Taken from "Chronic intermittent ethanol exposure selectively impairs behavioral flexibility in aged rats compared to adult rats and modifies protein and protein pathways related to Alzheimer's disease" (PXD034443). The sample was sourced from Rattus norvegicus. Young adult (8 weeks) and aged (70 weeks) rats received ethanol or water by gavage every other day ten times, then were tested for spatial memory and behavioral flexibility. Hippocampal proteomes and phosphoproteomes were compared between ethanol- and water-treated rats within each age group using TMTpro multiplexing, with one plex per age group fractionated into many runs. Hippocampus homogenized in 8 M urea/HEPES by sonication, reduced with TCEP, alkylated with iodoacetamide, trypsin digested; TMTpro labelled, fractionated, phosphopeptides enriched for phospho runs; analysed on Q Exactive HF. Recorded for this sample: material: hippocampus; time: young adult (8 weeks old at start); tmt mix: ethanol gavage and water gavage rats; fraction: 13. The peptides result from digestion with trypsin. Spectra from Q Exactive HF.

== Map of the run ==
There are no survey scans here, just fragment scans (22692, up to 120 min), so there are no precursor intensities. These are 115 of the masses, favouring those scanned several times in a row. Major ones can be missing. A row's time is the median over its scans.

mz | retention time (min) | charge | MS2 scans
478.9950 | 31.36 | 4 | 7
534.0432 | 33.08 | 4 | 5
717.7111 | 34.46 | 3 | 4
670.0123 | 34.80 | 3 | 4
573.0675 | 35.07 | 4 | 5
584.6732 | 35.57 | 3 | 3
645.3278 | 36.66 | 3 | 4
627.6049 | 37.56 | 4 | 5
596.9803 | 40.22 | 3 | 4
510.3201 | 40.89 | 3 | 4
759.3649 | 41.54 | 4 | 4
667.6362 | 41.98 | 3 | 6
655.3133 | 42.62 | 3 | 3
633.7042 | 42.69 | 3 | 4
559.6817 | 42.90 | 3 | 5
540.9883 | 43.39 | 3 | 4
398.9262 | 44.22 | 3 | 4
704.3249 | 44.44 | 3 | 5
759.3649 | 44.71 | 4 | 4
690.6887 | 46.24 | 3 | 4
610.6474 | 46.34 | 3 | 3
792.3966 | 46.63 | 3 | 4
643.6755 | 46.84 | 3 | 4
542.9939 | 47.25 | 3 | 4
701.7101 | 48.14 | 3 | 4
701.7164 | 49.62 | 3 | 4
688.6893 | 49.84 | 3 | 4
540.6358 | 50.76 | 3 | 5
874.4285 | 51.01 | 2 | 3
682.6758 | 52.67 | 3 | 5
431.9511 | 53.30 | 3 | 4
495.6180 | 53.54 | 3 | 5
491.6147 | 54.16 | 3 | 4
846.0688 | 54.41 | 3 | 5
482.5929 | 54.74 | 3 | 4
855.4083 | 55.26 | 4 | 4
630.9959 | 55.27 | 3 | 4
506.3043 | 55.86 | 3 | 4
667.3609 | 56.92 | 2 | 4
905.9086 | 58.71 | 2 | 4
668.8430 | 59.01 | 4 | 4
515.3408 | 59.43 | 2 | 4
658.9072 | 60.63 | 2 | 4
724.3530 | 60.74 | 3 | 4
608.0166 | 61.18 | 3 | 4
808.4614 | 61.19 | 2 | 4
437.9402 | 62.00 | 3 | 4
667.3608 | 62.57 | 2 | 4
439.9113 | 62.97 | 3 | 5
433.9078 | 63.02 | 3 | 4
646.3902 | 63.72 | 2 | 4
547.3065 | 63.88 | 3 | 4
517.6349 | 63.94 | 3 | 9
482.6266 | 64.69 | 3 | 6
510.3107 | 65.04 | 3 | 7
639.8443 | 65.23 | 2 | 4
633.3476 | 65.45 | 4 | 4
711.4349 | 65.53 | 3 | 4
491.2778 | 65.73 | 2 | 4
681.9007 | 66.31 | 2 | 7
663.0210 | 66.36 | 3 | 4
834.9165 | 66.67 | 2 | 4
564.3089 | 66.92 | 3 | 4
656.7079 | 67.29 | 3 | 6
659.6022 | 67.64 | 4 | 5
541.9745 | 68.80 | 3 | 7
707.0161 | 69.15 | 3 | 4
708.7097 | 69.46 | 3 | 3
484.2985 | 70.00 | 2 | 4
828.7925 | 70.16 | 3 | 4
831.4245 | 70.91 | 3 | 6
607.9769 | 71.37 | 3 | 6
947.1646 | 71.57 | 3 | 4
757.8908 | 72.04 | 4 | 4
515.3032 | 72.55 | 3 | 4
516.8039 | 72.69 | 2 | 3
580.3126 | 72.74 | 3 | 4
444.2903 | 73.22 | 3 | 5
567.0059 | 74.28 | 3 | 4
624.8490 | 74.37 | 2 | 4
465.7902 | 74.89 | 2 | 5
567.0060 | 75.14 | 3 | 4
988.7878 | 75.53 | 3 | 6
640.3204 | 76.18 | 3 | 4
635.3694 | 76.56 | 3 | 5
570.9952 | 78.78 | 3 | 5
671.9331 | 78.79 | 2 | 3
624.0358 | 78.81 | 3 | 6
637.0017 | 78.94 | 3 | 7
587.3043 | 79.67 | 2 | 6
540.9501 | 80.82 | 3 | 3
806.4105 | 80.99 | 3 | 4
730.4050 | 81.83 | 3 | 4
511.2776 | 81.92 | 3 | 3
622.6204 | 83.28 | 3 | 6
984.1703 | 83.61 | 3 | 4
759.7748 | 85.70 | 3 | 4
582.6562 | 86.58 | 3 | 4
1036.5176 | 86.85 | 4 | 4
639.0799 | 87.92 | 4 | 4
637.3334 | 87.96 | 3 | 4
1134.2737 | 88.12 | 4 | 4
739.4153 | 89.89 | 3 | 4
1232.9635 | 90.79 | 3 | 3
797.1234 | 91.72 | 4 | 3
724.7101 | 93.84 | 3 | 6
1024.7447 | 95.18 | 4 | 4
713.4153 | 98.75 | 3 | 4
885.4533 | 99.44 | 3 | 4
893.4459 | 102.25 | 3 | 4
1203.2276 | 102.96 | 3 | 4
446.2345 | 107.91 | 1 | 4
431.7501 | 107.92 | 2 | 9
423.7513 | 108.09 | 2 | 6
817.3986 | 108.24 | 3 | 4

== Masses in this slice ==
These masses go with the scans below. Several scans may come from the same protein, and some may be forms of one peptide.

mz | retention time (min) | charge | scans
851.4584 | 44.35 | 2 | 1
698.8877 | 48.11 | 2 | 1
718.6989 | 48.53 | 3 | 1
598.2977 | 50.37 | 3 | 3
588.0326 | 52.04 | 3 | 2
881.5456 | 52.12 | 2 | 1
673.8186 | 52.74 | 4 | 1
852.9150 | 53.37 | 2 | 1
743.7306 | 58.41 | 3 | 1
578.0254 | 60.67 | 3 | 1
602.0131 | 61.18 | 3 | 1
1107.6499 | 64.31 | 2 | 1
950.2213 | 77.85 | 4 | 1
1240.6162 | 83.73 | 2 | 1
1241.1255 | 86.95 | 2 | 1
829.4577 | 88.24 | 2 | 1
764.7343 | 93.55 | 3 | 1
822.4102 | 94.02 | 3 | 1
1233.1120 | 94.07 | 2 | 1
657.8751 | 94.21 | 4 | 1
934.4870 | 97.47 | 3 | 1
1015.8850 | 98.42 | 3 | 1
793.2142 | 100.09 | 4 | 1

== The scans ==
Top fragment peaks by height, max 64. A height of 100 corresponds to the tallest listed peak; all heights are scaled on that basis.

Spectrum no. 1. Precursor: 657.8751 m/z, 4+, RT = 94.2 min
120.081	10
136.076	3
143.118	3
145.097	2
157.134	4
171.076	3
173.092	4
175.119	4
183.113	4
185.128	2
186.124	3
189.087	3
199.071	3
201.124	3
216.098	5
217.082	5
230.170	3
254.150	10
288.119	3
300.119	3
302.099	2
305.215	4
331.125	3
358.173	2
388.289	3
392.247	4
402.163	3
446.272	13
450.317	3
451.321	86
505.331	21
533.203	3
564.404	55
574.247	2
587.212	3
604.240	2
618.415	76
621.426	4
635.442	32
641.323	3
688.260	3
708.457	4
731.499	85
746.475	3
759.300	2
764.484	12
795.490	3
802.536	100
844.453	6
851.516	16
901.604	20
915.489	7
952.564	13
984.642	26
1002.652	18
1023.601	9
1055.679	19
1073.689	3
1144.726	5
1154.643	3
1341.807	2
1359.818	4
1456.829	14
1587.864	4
Best match: [TMTpro]-SIILAVTAANTDMATSEALK[TMTpro], 99%
Source protein: Dynamin-1-like protein (Dnm1l, O35303)
Peak identities: 145.097 -> int TA-CO | 157.134 -> int LA-CO | 171.076 -> int TS-H2O | 173.092 -> int TA | 183.113 -> int VT-H2O | 185.128 -> int LA | 189.087 -> int TS | 199.071 -> int TD-H2O | 201.124 -> int VT | 216.098 -> int NT | 217.082 -> int TD | 288.119 -> int SEA | 305.215 -> whole tag | 331.125 -> int NTD | 358.173 -> int TAAN | 392.247 -> b1 | 402.163 -> int ANTD | 451.321 -> y1 | 505.331 -> b2 | 564.404 -> y2 | 618.415 -> b3 | 635.442 -> y3 | 731.499 -> b4 | 746.475 -> y4-H2O | 764.484 -> y4 | 802.536 -> b5 | 851.516 -> y5 | 901.604 -> b6 | 952.564 -> y6 | 984.642 -> b7-H2O | 1002.652 -> b7 | 1023.601 -> y7 | 1055.679 -> b8-H2O | 1073.689 -> b8 | 1144.726 -> b9 | 1154.643 -> y8 | 1341.807 -> b11-H2O | 1359.818 -> b11 | 1456.829 -> b12-H2O | 1587.864 -> b13-H2O

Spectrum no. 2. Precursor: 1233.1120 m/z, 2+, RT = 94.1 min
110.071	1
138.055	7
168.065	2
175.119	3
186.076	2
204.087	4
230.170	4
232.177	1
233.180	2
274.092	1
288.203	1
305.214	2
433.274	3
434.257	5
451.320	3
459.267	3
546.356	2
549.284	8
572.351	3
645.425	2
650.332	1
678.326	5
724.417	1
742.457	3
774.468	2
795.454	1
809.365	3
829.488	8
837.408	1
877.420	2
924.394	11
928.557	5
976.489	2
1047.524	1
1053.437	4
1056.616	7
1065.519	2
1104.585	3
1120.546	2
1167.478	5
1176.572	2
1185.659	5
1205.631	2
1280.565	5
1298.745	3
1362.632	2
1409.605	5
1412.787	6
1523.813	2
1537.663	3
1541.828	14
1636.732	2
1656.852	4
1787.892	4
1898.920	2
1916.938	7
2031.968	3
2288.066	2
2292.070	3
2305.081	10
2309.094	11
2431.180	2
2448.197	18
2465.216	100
Best match: [TMTpro]-EN[Deamidated]EMDENLEQVSGIIGNLR, 99%
Source protein: Synaptosomal-associated protein 25 (Snap25, P60881)
Peak identities: 175.119 -> y1 | 288.203 -> y2 | 305.214 -> whole tag | 434.257 -> b1 | 459.267 -> y4 | 549.284 -> b2 | 572.351 -> y5 | 650.332 -> a3 | 678.326 -> b3 | 742.457 -> y7 | 809.365 -> b4 | 829.488 -> y8 | 924.394 -> b5 | 928.557 -> y9 | 1053.437 -> b6 | 1056.616 -> y10 | 1167.478 -> b7 | 1185.659 -> y11 | 1280.565 -> b8 | 1298.745 -> y12 | 1409.605 -> b9 | 1412.787 -> y13 | 1523.813 -> y14-H2O | 1537.663 -> b10 | 1541.828 -> y14 | 1636.732 -> b11 | 1656.852 -> y15 | 1787.892 -> y16 | 1898.920 -> y17-H2O | 1916.938 -> y17 | 2031.968 -> y18 | 2465.216 -> precursor

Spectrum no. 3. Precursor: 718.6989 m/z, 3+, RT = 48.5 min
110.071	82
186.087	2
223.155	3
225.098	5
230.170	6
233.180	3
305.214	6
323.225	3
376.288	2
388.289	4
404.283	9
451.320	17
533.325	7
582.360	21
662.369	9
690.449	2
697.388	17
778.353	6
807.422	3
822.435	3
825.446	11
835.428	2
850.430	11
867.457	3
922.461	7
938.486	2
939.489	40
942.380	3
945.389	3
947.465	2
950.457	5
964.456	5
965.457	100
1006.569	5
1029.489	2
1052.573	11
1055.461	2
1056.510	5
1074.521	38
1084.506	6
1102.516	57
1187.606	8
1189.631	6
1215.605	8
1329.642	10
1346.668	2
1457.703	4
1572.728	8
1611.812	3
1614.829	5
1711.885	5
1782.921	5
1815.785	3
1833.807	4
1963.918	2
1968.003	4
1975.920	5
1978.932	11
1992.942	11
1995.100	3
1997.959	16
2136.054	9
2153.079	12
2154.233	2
Best match: [TMTpro]-VEEGMN[Deamidated]HINQDMK[TMTpro], 99%
Source protein: a variant or close relative of Synaptosomal-associated protein 25 (Snap25, P60881)
Peak identities: 110.071 -> Imm-H | 305.214 -> whole tag | 376.288 -> a1 | 404.283 -> b1 | 451.320 -> y1 | 533.325 -> b2 | 582.360 -> y2 | 662.369 -> b3 | 697.388 -> y3 | 778.353 -> b11-NH3²⁺ | 822.435 -> a5 | 825.446 -> y4 | 850.430 -> b5 | 922.461 -> y5-NH3 | 939.489 -> y5 | 965.457 -> b6 | 1052.573 -> y6 | 1074.521 -> a7 | 1084.506 -> b7-H2O | 1102.516 -> b7 | 1187.606 -> a8 | 1189.631 -> y7 | 1215.605 -> b8 | 1329.642 -> b9 | 1457.703 -> b10 | 1572.728 -> b11

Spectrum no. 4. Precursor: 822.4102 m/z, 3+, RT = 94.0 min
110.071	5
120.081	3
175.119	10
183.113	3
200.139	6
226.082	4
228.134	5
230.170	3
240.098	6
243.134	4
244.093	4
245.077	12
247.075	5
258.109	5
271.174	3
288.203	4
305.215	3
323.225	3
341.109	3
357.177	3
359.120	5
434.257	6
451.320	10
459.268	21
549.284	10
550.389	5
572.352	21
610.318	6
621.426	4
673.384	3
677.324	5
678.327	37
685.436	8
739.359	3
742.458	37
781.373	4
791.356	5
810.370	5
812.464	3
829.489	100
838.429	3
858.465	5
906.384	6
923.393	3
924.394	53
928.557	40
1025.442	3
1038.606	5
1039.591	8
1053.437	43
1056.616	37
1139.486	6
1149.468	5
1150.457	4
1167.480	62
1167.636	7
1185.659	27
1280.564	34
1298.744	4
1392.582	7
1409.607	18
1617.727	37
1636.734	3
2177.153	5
Same neutral mass as scan 2, at another charge and at about the same time. The peaks in common include scan 2's y4, y5, y7, y8, y9, y10, y11 and y12.
Best match: [TMTpro]-EN[Deamidated]EMDENLEQVSGIIGNLR, 99%
Source protein: Synaptosomal-associated protein 25 (Snap25, P60881)
Peak identities: 175.119 -> y1 | 200.139 -> int NL-CO | 226.082 -> int EN-H2O | 228.134 -> int NL | 240.098 -> int EQ-H2O | 243.134 -> int LE | 244.093 -> int EN | 245.077 -> int N[Deamidated]E | 247.075 -> int MD | 258.109 -> int EQ | 271.174 -> y2-NH3 | 288.203 -> y2 | 305.215 -> whole tag | 341.109 -> int DEN-H2O | 357.177 -> int ENL | 359.120 -> int DEN | 434.257 -> b1 | 459.268 -> y4 | 549.284 -> b2 | 572.352 -> y5 | 678.327 -> b3 | 685.436 -> y6 | 742.458 -> y7 | 791.356 -> b4-H2O | 812.464 -> y8-NH3 | 829.489 -> y8 | 906.384 -> b5-H2O | 924.394 -> b5 | 928.557 -> y9 | 1025.442 -> a6 | 1038.606 -> y10-H2O | 1039.591 -> y10-NH3 | 1053.437 -> b6 | 1056.616 -> y10 | 1139.486 -> a7 | 1149.468 -> b7-H2O | 1150.457 -> b7-NH3 | 1167.480 -> b7 | 1185.659 -> y11 | 1280.564 -> b8 | 1298.744 -> y12 | 1392.582 -> b9-NH3 | 1409.607 -> b9 | 1636.734 -> b11

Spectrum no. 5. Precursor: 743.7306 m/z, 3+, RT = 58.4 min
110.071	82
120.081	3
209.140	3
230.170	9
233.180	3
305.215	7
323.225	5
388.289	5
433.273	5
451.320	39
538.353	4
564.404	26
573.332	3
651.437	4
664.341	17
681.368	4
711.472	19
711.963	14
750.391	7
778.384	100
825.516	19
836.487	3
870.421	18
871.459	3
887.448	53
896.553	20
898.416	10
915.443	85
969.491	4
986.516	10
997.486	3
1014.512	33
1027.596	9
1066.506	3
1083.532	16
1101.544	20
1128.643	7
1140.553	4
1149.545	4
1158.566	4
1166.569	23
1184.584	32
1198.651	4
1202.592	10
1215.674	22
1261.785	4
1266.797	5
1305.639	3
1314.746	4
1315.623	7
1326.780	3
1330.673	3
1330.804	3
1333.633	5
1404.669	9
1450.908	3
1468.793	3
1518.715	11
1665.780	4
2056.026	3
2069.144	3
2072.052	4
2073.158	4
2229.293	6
Best match: [TMTpro]-GAC[Carbamidomethyl]ANHVSTMANFLK[TMTpro], 99%
Source protein: Drebrin-like protein (Dbnl, Q9JHL4)
Peak identities: 110.071 -> Imm-H | 120.081 -> Imm-F | 305.215 -> whole tag | 433.273 -> b2 | 451.320 -> y1 | 564.404 -> y2 | 664.341 -> b4 | 711.472 -> y3 | 750.391 -> a5 | 778.384 -> b5 | 825.516 -> y4 | 887.448 -> a6 | 896.553 -> y5 | 898.416 -> b6-NH3 | 915.443 -> b6 | 986.516 -> a7 | 997.486 -> b7-NH3 | 1014.512 -> b7 | 1027.596 -> y6 | 1083.532 -> b8-H2O | 1101.544 -> b8 | 1128.643 -> y7 | 1184.584 -> b9-H2O | 1198.651 -> y8-NH3 | 1202.592 -> b9 | 1215.674 -> y8 | 1305.639 -> a10 | 1314.746 -> y9 | 1315.623 -> b10-H2O | 1333.633 -> b10 | 1404.669 -> b11 | 1518.715 -> b12 | 1665.780 -> b13

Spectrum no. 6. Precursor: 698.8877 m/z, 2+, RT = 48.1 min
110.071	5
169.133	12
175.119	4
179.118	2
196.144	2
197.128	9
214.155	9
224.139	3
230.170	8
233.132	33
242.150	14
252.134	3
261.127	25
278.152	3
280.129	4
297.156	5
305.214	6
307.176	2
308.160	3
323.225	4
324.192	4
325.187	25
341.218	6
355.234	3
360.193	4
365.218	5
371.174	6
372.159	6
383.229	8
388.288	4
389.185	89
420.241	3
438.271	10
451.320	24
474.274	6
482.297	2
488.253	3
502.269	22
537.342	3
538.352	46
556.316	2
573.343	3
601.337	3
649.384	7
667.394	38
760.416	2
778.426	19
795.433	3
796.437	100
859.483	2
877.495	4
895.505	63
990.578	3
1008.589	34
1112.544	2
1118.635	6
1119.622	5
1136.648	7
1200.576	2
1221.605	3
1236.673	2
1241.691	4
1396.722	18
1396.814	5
Best match: M[Oxidation]LQLVEESK[TMTpro], 99%
Source protein: Synaptosomal-associated protein 25 (Snap25, P60881)
Peak identities: 197.128 -> b2-CH4SO | 214.155 -> int LQ-CO | 233.132 -> a2 | 242.150 -> int LQ | 261.127 -> b2 | 305.214 -> whole tag | 325.187 -> b3-CH4SO | 341.218 -> int QLV | 355.234 -> int LQL | 371.174 -> b3-H2O | 372.159 -> b3-NH3 | 389.185 -> b3 | 438.271 -> b4-CH4SO | 451.320 -> y1 | 474.274 -> a4 | 502.269 -> b4 | 537.342 -> b5-CH4SO | 538.352 -> y2 | 573.343 -> a5 | 601.337 -> b5 | 649.384 -> y3-H2O | 667.394 -> y3 | 778.426 -> y4-H2O | 796.437 -> y4 | 877.495 -> y5-H2O | 895.505 -> y5 | 990.578 -> y6-H2O | 1008.589 -> y6 | 1118.635 -> y7-H2O | 1119.622 -> y7-NH3 | 1136.648 -> y7

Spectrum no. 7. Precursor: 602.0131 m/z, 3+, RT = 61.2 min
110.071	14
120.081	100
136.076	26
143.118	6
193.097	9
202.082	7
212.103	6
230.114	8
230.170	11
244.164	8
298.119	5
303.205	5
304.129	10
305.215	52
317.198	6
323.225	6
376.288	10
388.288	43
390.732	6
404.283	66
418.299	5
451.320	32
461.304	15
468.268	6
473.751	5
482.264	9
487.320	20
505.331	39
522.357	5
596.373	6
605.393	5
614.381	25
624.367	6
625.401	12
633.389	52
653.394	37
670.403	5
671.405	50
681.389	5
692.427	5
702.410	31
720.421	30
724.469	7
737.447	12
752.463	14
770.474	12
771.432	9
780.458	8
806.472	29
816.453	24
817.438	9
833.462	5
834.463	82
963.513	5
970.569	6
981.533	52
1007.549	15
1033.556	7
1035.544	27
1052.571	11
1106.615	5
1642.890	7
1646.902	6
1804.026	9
Best match: none found

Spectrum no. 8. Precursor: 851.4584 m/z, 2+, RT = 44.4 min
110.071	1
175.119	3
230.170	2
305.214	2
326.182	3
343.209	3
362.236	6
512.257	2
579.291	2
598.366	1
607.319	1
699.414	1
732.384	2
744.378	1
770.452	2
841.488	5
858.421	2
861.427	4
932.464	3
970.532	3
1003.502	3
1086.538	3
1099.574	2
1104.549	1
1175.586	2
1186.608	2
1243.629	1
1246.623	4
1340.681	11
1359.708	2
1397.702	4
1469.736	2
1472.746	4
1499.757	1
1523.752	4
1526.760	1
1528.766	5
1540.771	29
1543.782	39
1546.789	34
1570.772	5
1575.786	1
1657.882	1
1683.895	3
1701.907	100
Best match: [TMTpro]-GPGSEEAATAALPAR, 99%
Source protein: AP-3 complex subunit beta (Ap3b2, A0ABK0LE23)
Peak identities: 175.119 -> y1 | 305.214 -> whole tag | 326.182 -> y3-NH3 | 343.209 -> y3 | 362.236 -> b1 | 598.366 -> y6 | 699.414 -> y7 | 732.384 -> b5 | 770.452 -> y8 | 841.488 -> y9 | 861.427 -> b6 | 932.464 -> b7 | 970.532 -> y10 | 1003.502 -> b8 | 1086.538 -> b9-H2O | 1099.574 -> y11 | 1104.549 -> b9 | 1175.586 -> b10 | 1186.608 -> y12 | 1243.629 -> y13 | 1246.623 -> b11 | 1340.681 -> y14 | 1359.708 -> b12 | 1701.907 -> precursor

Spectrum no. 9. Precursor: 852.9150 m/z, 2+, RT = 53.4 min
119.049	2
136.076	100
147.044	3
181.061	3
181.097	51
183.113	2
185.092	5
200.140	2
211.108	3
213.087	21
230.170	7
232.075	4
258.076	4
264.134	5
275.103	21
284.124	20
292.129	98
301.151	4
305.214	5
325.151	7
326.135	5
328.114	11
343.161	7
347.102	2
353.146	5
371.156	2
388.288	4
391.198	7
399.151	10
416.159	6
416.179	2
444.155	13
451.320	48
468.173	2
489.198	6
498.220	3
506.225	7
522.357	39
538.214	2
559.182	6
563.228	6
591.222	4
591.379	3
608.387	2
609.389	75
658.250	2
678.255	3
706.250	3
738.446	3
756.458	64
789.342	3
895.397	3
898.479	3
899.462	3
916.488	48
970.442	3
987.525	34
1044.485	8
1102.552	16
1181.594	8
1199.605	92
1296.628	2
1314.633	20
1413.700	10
Best match: YQVDPDAC[Carbamidomethyl]FSAK[TMTpro], 99%
Source protein: Non-selective voltage-gated ion channel VDAC1 (Vdac1, Q9Z2L0)
Peak identities: 136.076 -> Imm-Y | 185.092 -> int DP-CO | 213.087 -> int DP | 232.075 -> int AC[Carbamidomethyl] | 264.134 -> a2 | 275.103 -> b2-NH3 | 284.124 -> int PDA | 292.129 -> b2 | 305.214 -> whole tag | 328.114 -> int DPD | 343.161 -> int QVD | 347.102 -> int DAC[Carbamidomethyl] | 391.198 -> b3 | 399.151 -> int DPDA | 444.155 -> int PDAC[Carbamidomethyl] | 451.320 -> y1 | 489.198 -> b4-NH3 | 506.225 -> b4 | 522.357 -> y2 | 591.222 -> int PDAC[Carbamidomethyl]F | 591.379 -> y3-H2O | 609.389 -> y3 | 678.255 -> int PDAC[Carbamidomethyl]FS | 738.446 -> y4-H2O | 756.458 -> y4 | 789.342 -> b7 | 898.479 -> y5-H2O | 899.462 -> y5-NH3 | 916.488 -> y5 | 987.525 -> y6 | 1102.552 -> y7 | 1181.594 -> y8-H2O | 1199.605 -> y8 | 1296.628 -> y9-H2O | 1314.633 -> y9 | 1413.700 -> y10

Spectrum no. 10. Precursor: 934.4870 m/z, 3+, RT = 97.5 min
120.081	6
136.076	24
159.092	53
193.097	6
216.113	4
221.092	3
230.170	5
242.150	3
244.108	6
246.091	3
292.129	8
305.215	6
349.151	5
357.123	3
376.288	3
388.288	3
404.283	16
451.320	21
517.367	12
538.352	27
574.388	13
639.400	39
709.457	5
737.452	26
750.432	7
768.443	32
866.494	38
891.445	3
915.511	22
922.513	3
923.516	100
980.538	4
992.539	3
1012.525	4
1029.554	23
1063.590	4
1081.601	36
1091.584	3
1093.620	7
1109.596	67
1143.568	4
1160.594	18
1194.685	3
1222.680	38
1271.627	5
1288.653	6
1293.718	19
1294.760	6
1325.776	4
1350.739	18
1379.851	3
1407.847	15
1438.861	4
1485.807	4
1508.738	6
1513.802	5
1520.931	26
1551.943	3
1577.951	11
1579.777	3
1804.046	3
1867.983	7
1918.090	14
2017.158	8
Best match: [TMTpro]-VLGYEGWLAGYQMNFETSK[TMTpro], 99%
Source protein: Non-selective voltage-gated ion channel VDAC1 (Vdac1, Q9Z2L0)
Peak identities: 120.081 -> Imm-F | 136.076 -> Imm-Y | 159.092 -> Imm-W | 193.097 -> int GY-CO | 216.113 -> int GW-CO | 221.092 -> int GY | 242.150 -> int LAG | 244.108 -> int GW | 246.091 -> int MN | 292.129 -> int YQ | 305.215 -> whole tag | 349.151 -> int GYQ | 376.288 -> a1 | 404.283 -> b1 | 451.320 -> y1 | 517.367 -> b2 | 538.352 -> y2 | 574.388 -> b3 | 639.400 -> y3 | 709.457 -> a4 | 737.452 -> b4 | 750.432 -> y4-H2O | 768.443 -> y4 | 866.494 -> b5 | 915.511 -> y5 | 923.516 -> b6 | 1012.525 -> y6-NH3 | 1029.554 -> y6 | 1081.601 -> a7 | 1091.584 -> b7-H2O | 1109.596 -> b7 | 1143.568 -> y7-NH3 | 1160.594 -> y7 | 1194.685 -> a8 | 1222.680 -> b8 | 1271.627 -> y8-NH3 | 1288.653 -> y8 | 1293.718 -> b9 | 1350.739 -> b10 | 1485.807 -> a11 | 1508.738 -> y10 | 1513.802 -> b11 | 1579.777 -> y11

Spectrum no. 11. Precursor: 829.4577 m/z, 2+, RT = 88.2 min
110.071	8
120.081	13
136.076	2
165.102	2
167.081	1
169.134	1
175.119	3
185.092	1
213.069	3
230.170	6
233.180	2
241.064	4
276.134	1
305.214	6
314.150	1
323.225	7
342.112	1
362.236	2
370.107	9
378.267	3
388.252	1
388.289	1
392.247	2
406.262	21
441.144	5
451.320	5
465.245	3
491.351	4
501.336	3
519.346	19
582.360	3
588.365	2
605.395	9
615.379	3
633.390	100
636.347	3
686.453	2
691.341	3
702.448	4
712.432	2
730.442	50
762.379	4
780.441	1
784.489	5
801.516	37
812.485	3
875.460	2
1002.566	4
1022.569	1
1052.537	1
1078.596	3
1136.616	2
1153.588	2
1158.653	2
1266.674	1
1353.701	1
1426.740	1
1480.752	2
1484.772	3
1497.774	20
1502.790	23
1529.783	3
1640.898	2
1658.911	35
Best match: [TMTpro]-SLTSSLENIFSR, 90%
Source protein: TBC1 domain family member 4 (Tbc1d4, D3ZGN0)
Peak identities: 120.081 -> Imm-F | 175.119 -> y1 | 305.214 -> whole tag | 392.247 -> b1 | 588.365 -> b3-H2O | 636.347 -> y5 | 780.441 -> b5 | 1022.569 -> b7 | 1052.537 -> y9 | 1136.616 -> b8 | 1153.588 -> y10 | 1266.674 -> y11

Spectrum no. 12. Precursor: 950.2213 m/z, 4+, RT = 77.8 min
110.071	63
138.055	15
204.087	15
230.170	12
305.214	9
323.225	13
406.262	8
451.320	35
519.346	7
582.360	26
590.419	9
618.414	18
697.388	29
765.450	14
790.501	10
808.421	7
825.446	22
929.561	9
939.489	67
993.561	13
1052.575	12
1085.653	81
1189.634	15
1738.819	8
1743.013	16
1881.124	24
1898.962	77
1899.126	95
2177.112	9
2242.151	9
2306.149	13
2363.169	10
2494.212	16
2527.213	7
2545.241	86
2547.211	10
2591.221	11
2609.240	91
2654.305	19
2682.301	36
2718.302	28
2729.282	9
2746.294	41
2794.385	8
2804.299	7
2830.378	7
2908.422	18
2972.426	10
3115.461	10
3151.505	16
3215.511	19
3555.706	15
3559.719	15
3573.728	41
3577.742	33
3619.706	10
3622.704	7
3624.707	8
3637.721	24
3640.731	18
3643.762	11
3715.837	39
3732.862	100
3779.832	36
Compared with scan 3, this peptide measures about 1643.78 Da heavier. Recurring here: scan 3's y1, y2, y3, y4, y5, y6 and y7. Moved by the same mass: that scan's b2 to 2177.112 (b16 here), b3 to 2306.149 (b17 here), b5 to 2494.212 (b19 here), b6 to 2609.240 (b20 here), b7 to 2746.294 (b21 here).
Best match: [TMTpro]-TLVM[Oxidation]LDEQGEQLDRVEEGMN[Deamidated]HINQDMK[TMTpro], 95%
Source protein: a variant or close relative of Synaptosomal-associated protein 25 (Snap25, P60881)
Peak identities: 110.071 -> Imm-H | 305.214 -> whole tag | 406.262 -> b1 | 451.320 -> y1 | 519.346 -> b2 | 582.360 -> y2 | 590.419 -> a3 | 618.414 -> b3 | 697.388 -> y3 | 765.450 -> b4 | 808.421 -> y4-NH3 | 825.446 -> y4 | 929.561 -> b6-CH4SO | 939.489 -> y5 | 993.561 -> b6 | 1052.575 -> y6 | 1189.634 -> y7 | 2177.112 -> b16 | 2242.151 -> b17-CH4SO | 2306.149 -> b17 | 2363.169 -> b18 | 2494.212 -> b19 | 2545.241 -> b20-CH4SO | 2591.221 -> b20-H2O | 2609.240 -> b20 | 2682.301 -> b21-CH4SO | 2718.302 -> a21 | 2729.282 -> b21-NH3 | 2746.294 -> b21 | 3215.511 -> y25-CH4SO

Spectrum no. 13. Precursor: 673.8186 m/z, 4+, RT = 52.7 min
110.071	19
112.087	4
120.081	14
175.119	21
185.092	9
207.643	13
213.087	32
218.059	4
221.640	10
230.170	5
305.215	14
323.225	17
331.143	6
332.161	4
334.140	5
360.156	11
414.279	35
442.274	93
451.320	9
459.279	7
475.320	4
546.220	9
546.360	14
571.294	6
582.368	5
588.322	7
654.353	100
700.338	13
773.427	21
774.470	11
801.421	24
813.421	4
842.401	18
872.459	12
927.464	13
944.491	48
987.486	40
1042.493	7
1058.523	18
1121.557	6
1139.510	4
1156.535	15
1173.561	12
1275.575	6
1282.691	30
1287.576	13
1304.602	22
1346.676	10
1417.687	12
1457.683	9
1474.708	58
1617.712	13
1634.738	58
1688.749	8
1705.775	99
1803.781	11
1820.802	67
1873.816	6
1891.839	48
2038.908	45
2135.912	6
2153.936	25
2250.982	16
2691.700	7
Best match: [TMTpro]-HPDFADAC[Carbamidomethyl]GLMNN[Deamidated]NIEEQRR, 98%
Source protein: Dynamin-1-like protein (Dnm1l, O35303)
Peak identities: 110.071 -> Imm-H | 112.087 -> Imm-R-NH3 | 120.081 -> Imm-F | 175.119 -> y1 | 185.092 -> int PD-CO | 213.087 -> int PD | 218.059 -> int C[Carbamidomethyl]G | 221.640 -> b1²⁺ | 305.215 -> whole tag | 331.143 -> int C[Carbamidomethyl]GL | 334.140 -> int DFA | 360.156 -> int PDF | 414.279 -> a1 | 442.274 -> b1 | 459.279 -> y3 | 546.220 -> int PDFAD | 571.294 -> y4-NH3 | 588.322 -> y4 | 654.353 -> b3 | 700.338 -> y5-NH3 | 773.427 -> a4 | 801.421 -> b4 | 813.421 -> y6-NH3 | 872.459 -> b5 | 927.464 -> y7-NH3 | 944.491 -> y7 | 987.486 -> b6 | 1042.493 -> y8-NH3 | 1058.523 -> b7 | 1156.535 -> y9-NH3 | 1173.561 -> y9 | 1275.575 -> b9 | 1287.576 -> y10-NH3 | 1304.602 -> y10 | 1417.687 -> y11 | 1457.683 -> y12-NH3 | 1474.708 -> y12 | 1617.712 -> y13-NH3 | 1634.738 -> y13 | 1688.749 -> y14-NH3 | 1705.775 -> y14 | 1803.781 -> y15-NH3 | 1820.802 -> y15 | 1873.816 -> y16-H2O | 1891.839 -> y16 | 2038.908 -> y17 | 2135.912 -> y18-H2O | 2153.936 -> y18 | 2250.982 -> y19

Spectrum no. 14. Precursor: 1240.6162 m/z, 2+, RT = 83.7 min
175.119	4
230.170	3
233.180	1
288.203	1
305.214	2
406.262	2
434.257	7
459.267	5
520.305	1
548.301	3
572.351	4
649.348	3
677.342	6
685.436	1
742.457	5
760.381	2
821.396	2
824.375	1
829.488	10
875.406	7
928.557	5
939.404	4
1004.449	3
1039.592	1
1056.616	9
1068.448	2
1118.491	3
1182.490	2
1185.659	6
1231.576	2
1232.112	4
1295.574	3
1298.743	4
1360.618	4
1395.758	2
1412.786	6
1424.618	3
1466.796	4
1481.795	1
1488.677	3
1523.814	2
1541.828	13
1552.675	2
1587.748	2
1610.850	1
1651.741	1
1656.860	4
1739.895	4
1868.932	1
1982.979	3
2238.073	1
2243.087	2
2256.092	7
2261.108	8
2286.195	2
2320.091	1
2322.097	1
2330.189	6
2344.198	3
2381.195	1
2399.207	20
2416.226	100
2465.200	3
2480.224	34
Against scan 2, the neutral mass is about 15.01 Da heavier. Recurring here: that scan's y8, y9, y10, y11, y12, y13, y14 and y15. Moved by the same mass: scan 2's b4 to 824.375, b5 to 939.404, b6 to 1068.448, b7 to 1182.490, b8 to 1295.574.
Best match: [TMTpro]-ENEM[Oxidation]DENLEQVSGIIGNLR, 99%
Source protein: Synaptosomal-associated protein 25 (Snap25, P60881)
Peak identities: 175.119 -> y1 | 288.203 -> y2 | 305.214 -> whole tag | 406.262 -> a1 | 434.257 -> b1 | 459.267 -> y4 | 520.305 -> a2 | 548.301 -> b2 | 572.351 -> y5 | 649.348 -> a3 | 677.342 -> b3 | 685.436 -> y6 | 742.457 -> y7 | 760.381 -> b4-CH4SO | 824.375 -> b4 | 829.488 -> y8 | 875.406 -> b5-CH4SO | 928.557 -> y9 | 939.404 -> b5 | 1004.449 -> b6-CH4SO | 1039.592 -> y10-NH3 | 1056.616 -> y10 | 1068.448 -> b6 | 1118.491 -> b7-CH4SO | 1182.490 -> b7 | 1185.659 -> y11 | 1231.576 -> b8-CH4SO | 1232.112 -> precursor-NH3²⁺ | 1295.574 -> b8 | 1298.743 -> y12 | 1360.618 -> b9-CH4SO | 1395.758 -> y13-NH3 | 1412.786 -> y13 | 1424.618 -> b9 | 1488.677 -> b10-CH4SO | 1523.814 -> y14-H2O | 1541.828 -> y14 | 1552.675 -> b10 | 1587.748 -> b11-CH4SO | 1651.741 -> b11 | 1656.860 -> y15 | 1739.895 -> y16-CH4SO | 1868.932 -> y17-CH4SO | 1982.979 -> y18-CH4SO | 2480.224 -> precursor

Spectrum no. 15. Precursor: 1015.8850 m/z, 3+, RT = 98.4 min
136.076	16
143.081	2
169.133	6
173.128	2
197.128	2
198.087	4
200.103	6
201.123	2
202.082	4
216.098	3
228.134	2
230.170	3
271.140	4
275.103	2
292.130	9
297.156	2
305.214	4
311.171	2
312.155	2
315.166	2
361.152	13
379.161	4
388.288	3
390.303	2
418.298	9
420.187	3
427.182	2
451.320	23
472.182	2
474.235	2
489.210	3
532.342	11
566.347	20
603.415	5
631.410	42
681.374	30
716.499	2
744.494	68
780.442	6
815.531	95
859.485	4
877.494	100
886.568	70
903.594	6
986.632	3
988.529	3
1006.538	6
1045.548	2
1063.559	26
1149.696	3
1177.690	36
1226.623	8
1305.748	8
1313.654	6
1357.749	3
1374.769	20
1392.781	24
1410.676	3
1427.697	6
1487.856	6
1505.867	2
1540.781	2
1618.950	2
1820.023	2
Best match: [TMTpro]-INVLAAQYQSLLNSYGEPVDDK[TMTpro], 99%
Source protein: Dynamin-1-like protein (Dnm1l, O35303)
Peak identities: 136.076 -> Imm-Y | 143.081 -> int AA | 169.133 -> int PV-CO | 173.128 -> int SL-CO | 197.128 -> int PV | 198.087 -> int QS-H2O | 200.103 -> int AQ | 201.123 -> int SL | 202.082 -> int NS | 216.098 -> int QS | 228.134 -> int LN | 271.140 -> int AAQ | 292.130 -> int QY | 297.156 -> int LNS-H2O | 305.214 -> whole tag | 312.155 -> int PVD | 315.166 -> int LNS | 361.152 -> int YQS-H2O | 379.161 -> int YQS | 390.303 -> a1 | 418.298 -> b1 | 420.187 -> int QYQ | 427.182 -> int PVDD | 451.320 -> y1 | 532.342 -> b2 | 566.347 -> y2 | 603.415 -> a3 | 631.410 -> b3 | 681.374 -> y3 | 716.499 -> a4 | 744.494 -> b4 | 780.442 -> y4 | 815.531 -> b5 | 859.485 -> y5-H2O | 877.494 -> y5 | 886.568 -> b6 | 988.529 -> y6-H2O | 1006.538 -> y6 | 1045.548 -> y7-H2O | 1063.559 -> y7 | 1149.696 -> a8 | 1177.690 -> b8 | 1226.623 -> y8 | 1305.748 -> b9 | 1313.654 -> y9 | 1374.769 -> b10-H2O | 1392.781 -> b10 | 1410.676 -> y10-NH3 | 1427.697 -> y10 | 1487.856 -> b11-H2O | 1505.867 -> b11 | 1540.781 -> y11 | 1618.950 -> b12 | 1820.023 -> b14

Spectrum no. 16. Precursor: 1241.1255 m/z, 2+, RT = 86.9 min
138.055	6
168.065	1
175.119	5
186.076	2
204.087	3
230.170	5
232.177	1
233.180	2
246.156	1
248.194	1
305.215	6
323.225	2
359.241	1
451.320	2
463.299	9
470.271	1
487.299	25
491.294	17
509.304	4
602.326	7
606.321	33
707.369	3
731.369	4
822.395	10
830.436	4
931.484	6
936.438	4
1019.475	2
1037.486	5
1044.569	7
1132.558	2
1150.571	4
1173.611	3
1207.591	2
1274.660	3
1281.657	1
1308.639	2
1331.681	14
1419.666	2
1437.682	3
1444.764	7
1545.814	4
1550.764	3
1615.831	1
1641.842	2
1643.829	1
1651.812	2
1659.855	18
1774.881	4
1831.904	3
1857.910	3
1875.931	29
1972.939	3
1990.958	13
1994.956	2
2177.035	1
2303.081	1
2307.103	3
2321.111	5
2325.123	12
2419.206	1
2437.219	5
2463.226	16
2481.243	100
Best match: [TMTpro]-WN[Deamidated]TDNTLGTEITVEDQLAR, 99%
Source protein: Non-selective voltage-gated ion channel VDAC1 (Vdac1, Q9Z2L0)
Peak identities: 175.119 -> y1 | 246.156 -> y2 | 305.215 -> whole tag | 359.241 -> y3 | 463.299 -> a1 | 470.271 -> y4-NH3 | 487.299 -> y4 | 491.294 -> b1 | 602.326 -> y5 | 606.321 -> b2 | 707.369 -> b3 | 731.369 -> y6 | 822.395 -> b4 | 830.436 -> y7 | 931.484 -> y8 | 936.438 -> b5 | 1019.475 -> b6-H2O | 1037.486 -> b6 | 1044.569 -> y9 | 1132.558 -> b7-H2O | 1150.571 -> b7 | 1173.611 -> y10 | 1207.591 -> b8 | 1274.660 -> y11 | 1308.639 -> b9 | 1331.681 -> y12 | 1419.666 -> b10-H2O | 1437.682 -> b10 | 1444.764 -> y13 | 1545.814 -> y14 | 1550.764 -> b11 | 1641.842 -> y15-H2O | 1651.812 -> b12 | 1659.855 -> y15 | 1774.881 -> y16 | 1857.910 -> y17-H2O | 1875.931 -> y17 | 1972.939 -> y18-H2O | 1990.958 -> y18 | 1994.956 -> b15 | 2481.243 -> precursor

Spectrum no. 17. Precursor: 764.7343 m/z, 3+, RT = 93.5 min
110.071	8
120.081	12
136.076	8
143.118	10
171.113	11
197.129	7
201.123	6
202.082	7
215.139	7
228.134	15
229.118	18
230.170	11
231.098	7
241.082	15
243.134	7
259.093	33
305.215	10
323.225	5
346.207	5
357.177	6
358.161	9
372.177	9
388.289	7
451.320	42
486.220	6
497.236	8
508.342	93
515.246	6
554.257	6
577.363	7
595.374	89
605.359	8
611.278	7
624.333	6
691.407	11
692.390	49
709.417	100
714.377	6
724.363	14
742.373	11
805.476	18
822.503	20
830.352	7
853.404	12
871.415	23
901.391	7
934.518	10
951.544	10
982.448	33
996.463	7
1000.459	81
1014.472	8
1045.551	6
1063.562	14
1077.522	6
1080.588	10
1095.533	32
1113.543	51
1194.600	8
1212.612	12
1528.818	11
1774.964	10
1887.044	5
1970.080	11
Best match: VAGTGEGGLEELVEELNSGK[TMTpro], 99%
Source protein: Drebrin-like protein (Dbnl, Q9JHL4)
Peak identities: 143.118 -> a2 | 171.113 -> b2 | 201.123 -> int VE-CO | 202.082 -> int NS | 215.139 -> int LE-CO | 228.134 -> b3 | 229.118 -> int VE | 231.098 -> int EE-CO | 241.082 -> int EE-H2O | 243.134 -> int LE | 259.093 -> int EE | 305.215 -> whole tag | 346.207 -> y4-H2O²⁺ | 357.177 -> int ELN | 358.161 -> int VEE | 372.177 -> int LEE | 451.320 -> y1 | 486.220 -> int EELN | 497.236 -> b6-H2O | 508.342 -> y2 | 515.246 -> b6 | 554.257 -> b7-H2O | 577.363 -> y3-H2O | 595.374 -> y3 | 611.278 -> b8-H2O | 691.407 -> y4-H2O | 692.390 -> y4-NH3 | 709.417 -> y4 | 714.377 -> a9 | 724.363 -> b9-H2O | 742.373 -> b9 | 805.476 -> y5-NH3 | 822.503 -> y5 | 853.404 -> b10-H2O | 871.415 -> b10 | 934.518 -> y6-NH3 | 951.544 -> y6 | 982.448 -> b11-H2O | 1000.459 -> b11 | 1063.562 -> y7-NH3 | 1080.588 -> y7 | 1095.533 -> b12-H2O | 1113.543 -> b12 | 1194.600 -> b13-H2O | 1212.612 -> b13

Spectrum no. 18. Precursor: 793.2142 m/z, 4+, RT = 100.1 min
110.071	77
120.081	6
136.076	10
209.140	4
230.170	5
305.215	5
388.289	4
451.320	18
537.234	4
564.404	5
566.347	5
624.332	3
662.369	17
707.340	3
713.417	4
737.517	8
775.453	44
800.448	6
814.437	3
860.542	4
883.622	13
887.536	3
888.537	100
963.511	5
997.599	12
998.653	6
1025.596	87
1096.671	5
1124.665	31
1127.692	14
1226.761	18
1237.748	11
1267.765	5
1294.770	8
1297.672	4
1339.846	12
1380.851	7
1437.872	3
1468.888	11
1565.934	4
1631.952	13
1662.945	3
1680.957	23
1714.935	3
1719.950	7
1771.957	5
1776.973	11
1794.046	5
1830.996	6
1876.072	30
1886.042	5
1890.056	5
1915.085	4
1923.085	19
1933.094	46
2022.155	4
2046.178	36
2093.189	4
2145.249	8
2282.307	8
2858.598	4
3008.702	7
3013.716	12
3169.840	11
Best match: [TMTpro]-VEELLHVIGPFYEIVEDK[TMTpro]K[TMTpro], 99%
Source protein: Acyl-CoA-binding domain-containing protein 5 (Acbd5, A0FKI7)
Peak identities: 110.071 -> Imm-H | 120.081 -> Imm-F | 136.076 -> Imm-Y | 305.215 -> whole tag | 451.320 -> y1 | 537.234 -> int PFYE | 662.369 -> b3 | 775.453 -> b4 | 860.542 -> a5 | 883.622 -> y2 | 888.537 -> b5 | 997.599 -> a6 | 998.653 -> y3 | 1025.596 -> b6 | 1096.671 -> a7 | 1124.665 -> b7 | 1127.692 -> y4 | 1226.761 -> y5 | 1237.748 -> b8 | 1294.770 -> b9 | 1339.846 -> y6 | 1468.888 -> y7 | 1631.952 -> y8 | 1830.996 -> b13 | 1876.072 -> y10 | 1915.085 -> y11-H2O | 1933.094 -> y11 | 2046.178 -> y12 | 2145.249 -> y13 | 2282.307 -> y14 | 3169.840 -> precursor

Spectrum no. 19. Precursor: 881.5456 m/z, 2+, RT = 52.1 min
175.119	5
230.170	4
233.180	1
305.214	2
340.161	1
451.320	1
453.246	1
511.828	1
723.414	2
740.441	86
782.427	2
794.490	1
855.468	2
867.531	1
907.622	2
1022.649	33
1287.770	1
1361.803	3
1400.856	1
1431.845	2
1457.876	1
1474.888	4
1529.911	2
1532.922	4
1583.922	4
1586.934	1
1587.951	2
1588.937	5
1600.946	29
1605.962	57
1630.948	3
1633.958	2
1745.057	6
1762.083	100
Best match: [TMTpro]-GLK[TMTpro]DPNQLIR, 99%
Source protein: AP-3 complex subunit beta (Ap3b2, A0ABK0LE23)
Peak identities: 175.119 -> y1 | 305.214 -> whole tag | 340.161 -> int PNQ | 453.246 -> int PNQL | 723.414 -> y6-NH3 | 740.441 -> y6 | 794.490 -> b9²⁺ | 855.468 -> y7 | 907.622 -> b3 | 1022.649 -> b4 | 1287.770 -> y8 | 1361.803 -> b7 | 1400.856 -> y9 | 1474.888 -> b8 | 1762.083 -> precursor

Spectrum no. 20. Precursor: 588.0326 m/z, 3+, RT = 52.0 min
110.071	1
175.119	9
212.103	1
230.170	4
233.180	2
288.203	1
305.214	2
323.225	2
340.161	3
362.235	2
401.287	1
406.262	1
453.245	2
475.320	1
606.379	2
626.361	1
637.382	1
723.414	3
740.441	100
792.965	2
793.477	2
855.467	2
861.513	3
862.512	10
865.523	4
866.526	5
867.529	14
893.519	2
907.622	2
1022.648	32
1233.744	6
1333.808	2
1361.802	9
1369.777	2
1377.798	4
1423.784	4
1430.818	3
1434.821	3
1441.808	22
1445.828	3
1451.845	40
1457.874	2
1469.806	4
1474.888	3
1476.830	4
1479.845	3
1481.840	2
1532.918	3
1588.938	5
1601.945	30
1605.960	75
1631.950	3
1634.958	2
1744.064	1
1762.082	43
The same neutral mass as scan 19, in a different charge state and at about the same time. Shared peaks include that scan's b3, b4, b7, b8, y1, y6 and y7.
Best match: [TMTpro]-GLK[TMTpro]DPNQLIR, 99%
Source protein: AP-3 complex subunit beta (Ap3b2, A0ABK0LE23)
Peak identities: 175.119 -> y1 | 288.203 -> y2 | 305.214 -> whole tag | 340.161 -> int PNQ | 362.235 -> b1 | 401.287 -> y3 | 453.245 -> int PNQL | 475.320 -> b2 | 626.361 -> y5-NH3 | 723.414 -> y6-NH3 | 740.441 -> y6 | 855.467 -> y7 | 907.622 -> b3 | 1022.648 -> b4 | 1233.744 -> b6 | 1333.808 -> a7 | 1361.802 -> b7 | 1474.888 -> b8 | 1762.082 -> precursor

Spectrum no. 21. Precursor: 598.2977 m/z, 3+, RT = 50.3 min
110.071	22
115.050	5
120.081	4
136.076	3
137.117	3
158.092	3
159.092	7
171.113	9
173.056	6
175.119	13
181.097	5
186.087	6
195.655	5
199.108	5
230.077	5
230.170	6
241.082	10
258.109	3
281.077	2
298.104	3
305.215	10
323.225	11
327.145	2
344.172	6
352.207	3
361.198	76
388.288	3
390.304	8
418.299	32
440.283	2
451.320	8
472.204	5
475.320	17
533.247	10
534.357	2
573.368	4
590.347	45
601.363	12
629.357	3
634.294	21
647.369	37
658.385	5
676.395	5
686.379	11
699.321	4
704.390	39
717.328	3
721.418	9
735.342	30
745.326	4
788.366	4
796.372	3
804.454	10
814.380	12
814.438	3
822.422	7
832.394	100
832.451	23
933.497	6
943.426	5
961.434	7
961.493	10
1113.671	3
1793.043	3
Best match: [TMTpro]-IGDGGQEPTTGN[Deamidated]WR, 99%
Source protein: Dynamin-1-like protein (Dnm1l, O35303)
Peak identities: 115.050 -> int GG | 158.092 -> y1-NH3 | 159.092 -> Imm-W | 171.113 -> int PT-CO | 173.056 -> int GD | 175.119 -> y1 | 181.097 -> int PT-H2O | 186.087 -> int GQ | 199.108 -> int PT | 230.077 -> int GDG | 258.109 -> int QE | 305.215 -> whole tag | 344.172 -> y2-NH3 | 361.198 -> y2 | 390.304 -> a1 | 418.299 -> b1 | 472.204 -> int PTTGN[Deamidated] | 475.320 -> b2 | 533.247 -> y4 | 590.347 -> b3 | 629.357 -> b4-H2O | 634.294 -> y5 | 647.369 -> b4 | 676.395 -> a5 | 686.379 -> b5-H2O | 704.390 -> b5 | 717.328 -> y6-H2O | 735.342 -> y6 | 804.454 -> a6 | 814.380 -> y7-H2O | 814.438 -> b6-H2O | 832.394 -> y7 | 832.451 -> b6 | 933.497 -> a7 | 943.426 -> y8-H2O | 961.434 -> y8 | 961.493 -> b7

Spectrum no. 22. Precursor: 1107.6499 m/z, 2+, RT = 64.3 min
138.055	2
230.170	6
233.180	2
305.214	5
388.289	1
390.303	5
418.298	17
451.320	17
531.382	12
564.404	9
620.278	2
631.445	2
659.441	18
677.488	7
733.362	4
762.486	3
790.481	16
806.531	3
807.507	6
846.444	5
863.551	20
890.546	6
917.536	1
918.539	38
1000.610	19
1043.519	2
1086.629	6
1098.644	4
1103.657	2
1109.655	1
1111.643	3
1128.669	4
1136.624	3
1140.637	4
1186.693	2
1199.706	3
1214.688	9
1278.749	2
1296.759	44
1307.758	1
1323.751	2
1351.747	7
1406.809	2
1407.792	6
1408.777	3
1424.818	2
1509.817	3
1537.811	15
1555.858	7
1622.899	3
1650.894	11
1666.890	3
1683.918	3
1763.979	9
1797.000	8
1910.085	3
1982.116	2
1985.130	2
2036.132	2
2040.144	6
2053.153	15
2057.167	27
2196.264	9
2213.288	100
Best match: [TMTpro]-LLQMQPAQHGEIIK[TMTpro], 99%
Source protein: AP-3 complex subunit beta (Ap3b2, A0ABK0LE23)
Peak identities: 305.214 -> whole tag | 390.303 -> a1 | 418.298 -> b1 | 451.320 -> y1 | 531.382 -> b2 | 564.404 -> y2 | 620.278 -> int PAQHGE | 631.445 -> a3 | 659.441 -> b3 | 677.488 -> y3 | 762.486 -> a4 | 790.481 -> b4 | 806.531 -> y4 | 863.551 -> y5 | 890.546 -> a5 | 918.539 -> b5 | 1000.610 -> y6 | 1086.629 -> b7 | 1098.644 -> precursor-H2O²⁺ | 1111.643 -> y7-NH3 | 1128.669 -> y7 | 1186.693 -> a8 | 1199.706 -> y8 | 1214.688 -> b8 | 1278.749 -> y9-H2O | 1296.759 -> y9 | 1323.751 -> a9 | 1351.747 -> b9 | 1406.809 -> y10-H2O | 1407.792 -> y10-NH3 | 1408.777 -> b10 | 1424.818 -> y10 | 1509.817 -> a11 | 1537.811 -> b11 | 1555.858 -> y11 | 1622.899 -> a12 | 1650.894 -> b12 | 1666.890 -> y12-NH3 | 1683.918 -> y12 | 1763.979 -> b13 | 1797.000 -> y13

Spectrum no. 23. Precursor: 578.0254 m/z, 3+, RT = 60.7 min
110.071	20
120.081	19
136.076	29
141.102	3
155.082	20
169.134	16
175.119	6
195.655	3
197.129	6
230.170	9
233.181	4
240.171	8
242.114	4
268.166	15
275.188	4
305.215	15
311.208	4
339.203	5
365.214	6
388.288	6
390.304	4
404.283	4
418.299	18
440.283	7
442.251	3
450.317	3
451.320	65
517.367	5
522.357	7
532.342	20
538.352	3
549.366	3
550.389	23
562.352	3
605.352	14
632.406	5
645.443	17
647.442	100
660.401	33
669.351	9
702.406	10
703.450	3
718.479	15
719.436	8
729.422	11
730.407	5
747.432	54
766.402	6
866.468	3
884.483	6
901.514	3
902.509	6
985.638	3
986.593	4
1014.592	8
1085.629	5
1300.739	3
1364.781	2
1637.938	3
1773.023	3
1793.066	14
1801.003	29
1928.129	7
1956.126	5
Best match: [TMTpro]-LNQSPGLAPVK[TMTpro], 99%
Source protein: Activity-dependent neuroprotector homeobox protein (Adnp, Q9JKL8)
Peak identities: 155.082 -> int PG | 169.134 -> int PV-CO | 197.129 -> int PV | 242.114 -> int SPG | 268.166 -> int PGL | 305.215 -> whole tag | 339.203 -> int PGLA | 390.304 -> a1 | 418.299 -> b1 | 451.320 -> y1 | 532.342 -> b2 | 550.389 -> y2 | 632.406 -> a3 | 647.442 -> y3 | 660.401 -> b3 | 718.479 -> y4 | 719.436 -> a4 | 729.422 -> b4-H2O | 730.407 -> b4-NH3 | 747.432 -> b4 | 884.483 -> b6-NH3 | 901.514 -> b6 | 985.638 -> y7 | 986.593 -> a7 | 1014.592 -> b7 | 1085.629 -> b8

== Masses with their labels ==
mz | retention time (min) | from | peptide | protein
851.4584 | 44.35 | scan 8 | [TMTpro]-GPGSEEAATAALPAR | Ap3b2
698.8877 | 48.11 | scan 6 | M[Oxidation]LQLVEESK[TMTpro] | Snap25
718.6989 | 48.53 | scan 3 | [TMTpro]-VEEGMN[Deamidated]HINQDMK[TMTpro] | a variant or close relative of Snap25
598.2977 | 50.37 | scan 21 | [TMTpro]-IGDGGQEPTTGN[Deamidated]WR | Dnm1l
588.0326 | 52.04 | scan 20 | [TMTpro]-GLK[TMTpro]DPNQLIR | Ap3b2
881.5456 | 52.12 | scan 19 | [TMTpro]-GLK[TMTpro]DPNQLIR | Ap3b2
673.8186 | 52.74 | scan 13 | [TMTpro]-HPDFADAC[Carbamidomethyl]GLMNN[Deamidated]NIEEQRR | Dnm1l
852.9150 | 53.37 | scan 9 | YQVDPDAC[Carbamidomethyl]FSAK[TMTpro] | Vdac1
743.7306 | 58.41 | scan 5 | [TMTpro]-GAC[Carbamidomethyl]ANHVSTMANFLK[TMTpro] | Dbnl
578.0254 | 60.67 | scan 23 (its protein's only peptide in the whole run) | [TMTpro]-LNQSPGLAPVK[TMTpro] | Adnp (rests on one peptide)
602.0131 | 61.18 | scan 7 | unknown | -
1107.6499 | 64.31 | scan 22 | [TMTpro]-LLQMQPAQHGEIIK[TMTpro] | Ap3b2
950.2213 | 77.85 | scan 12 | [TMTpro]-TLVM[Oxidation]LDEQGEQLDRVEEGMN[Deamidated]HINQDMK[TMTpro] | a variant or close relative of Snap25
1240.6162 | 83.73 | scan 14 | [TMTpro]-ENEM[Oxidation]DENLEQVSGIIGNLR | Snap25
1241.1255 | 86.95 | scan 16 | [TMTpro]-WN[Deamidated]TDNTLGTEITVEDQLAR | Vdac1
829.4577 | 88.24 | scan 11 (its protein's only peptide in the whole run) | [TMTpro]-SLTSSLENIFSR | Tbc1d4 (rests on one peptide)
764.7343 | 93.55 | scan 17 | VAGTGEGGLEELVEELNSGK[TMTpro] | Dbnl
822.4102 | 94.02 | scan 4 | [TMTpro]-EN[Deamidated]EMDENLEQVSGIIGNLR | Snap25
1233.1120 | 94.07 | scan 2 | [TMTpro]-EN[Deamidated]EMDENLEQVSGIIGNLR | Snap25
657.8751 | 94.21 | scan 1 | [TMTpro]-SIILAVTAANTDMATSEALK[TMTpro] | Dnm1l
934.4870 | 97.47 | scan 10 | [TMTpro]-VLGYEGWLAGYQMNFETSK[TMTpro] | Vdac1
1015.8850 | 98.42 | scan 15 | [TMTpro]-INVLAAQYQSLLNSYGEPVDDK[TMTpro] | Dnm1l
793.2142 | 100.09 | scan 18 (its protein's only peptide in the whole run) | [TMTpro]-VEELLHVIGPFYEIVEDK[TMTpro]K[TMTpro] | Acbd5 (rests on one peptide)

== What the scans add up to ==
- Scans 1, 13, 15 and 21: 4 peptides of Dynamin-1-like protein (Dnm1l, O35303). These scans cover residues 192-211, 321-342, 511-530 and 596-609 of its 755 residues.
- Scans 2, 3, 4, 6, 12 and 14: 4 peptides of Synaptosomal-associated protein 25 (Snap25, P60881) or of its close relatives.
- Scans 5 and 17: 2 peptides of Drebrin-like protein (Dbnl, Q9JHL4). These scans cover residues 42-61 and 95-109 of its 436 residues.
- Scans 8, 19, 20 and 22: 3 peptides of AP-3 complex subunit beta (Ap3b2, A0ABK0LE23). These scans cover residues 161-170, 322-336 and 516-529 of its 1125 residues.
- Scans 9, 10 and 16: 3 peptides of Non-selective voltage-gated ion channel VDAC1 (Vdac1, Q9Z2L0). These scans cover residues 75-93, 143-161 and 225-236 of its 283 residues.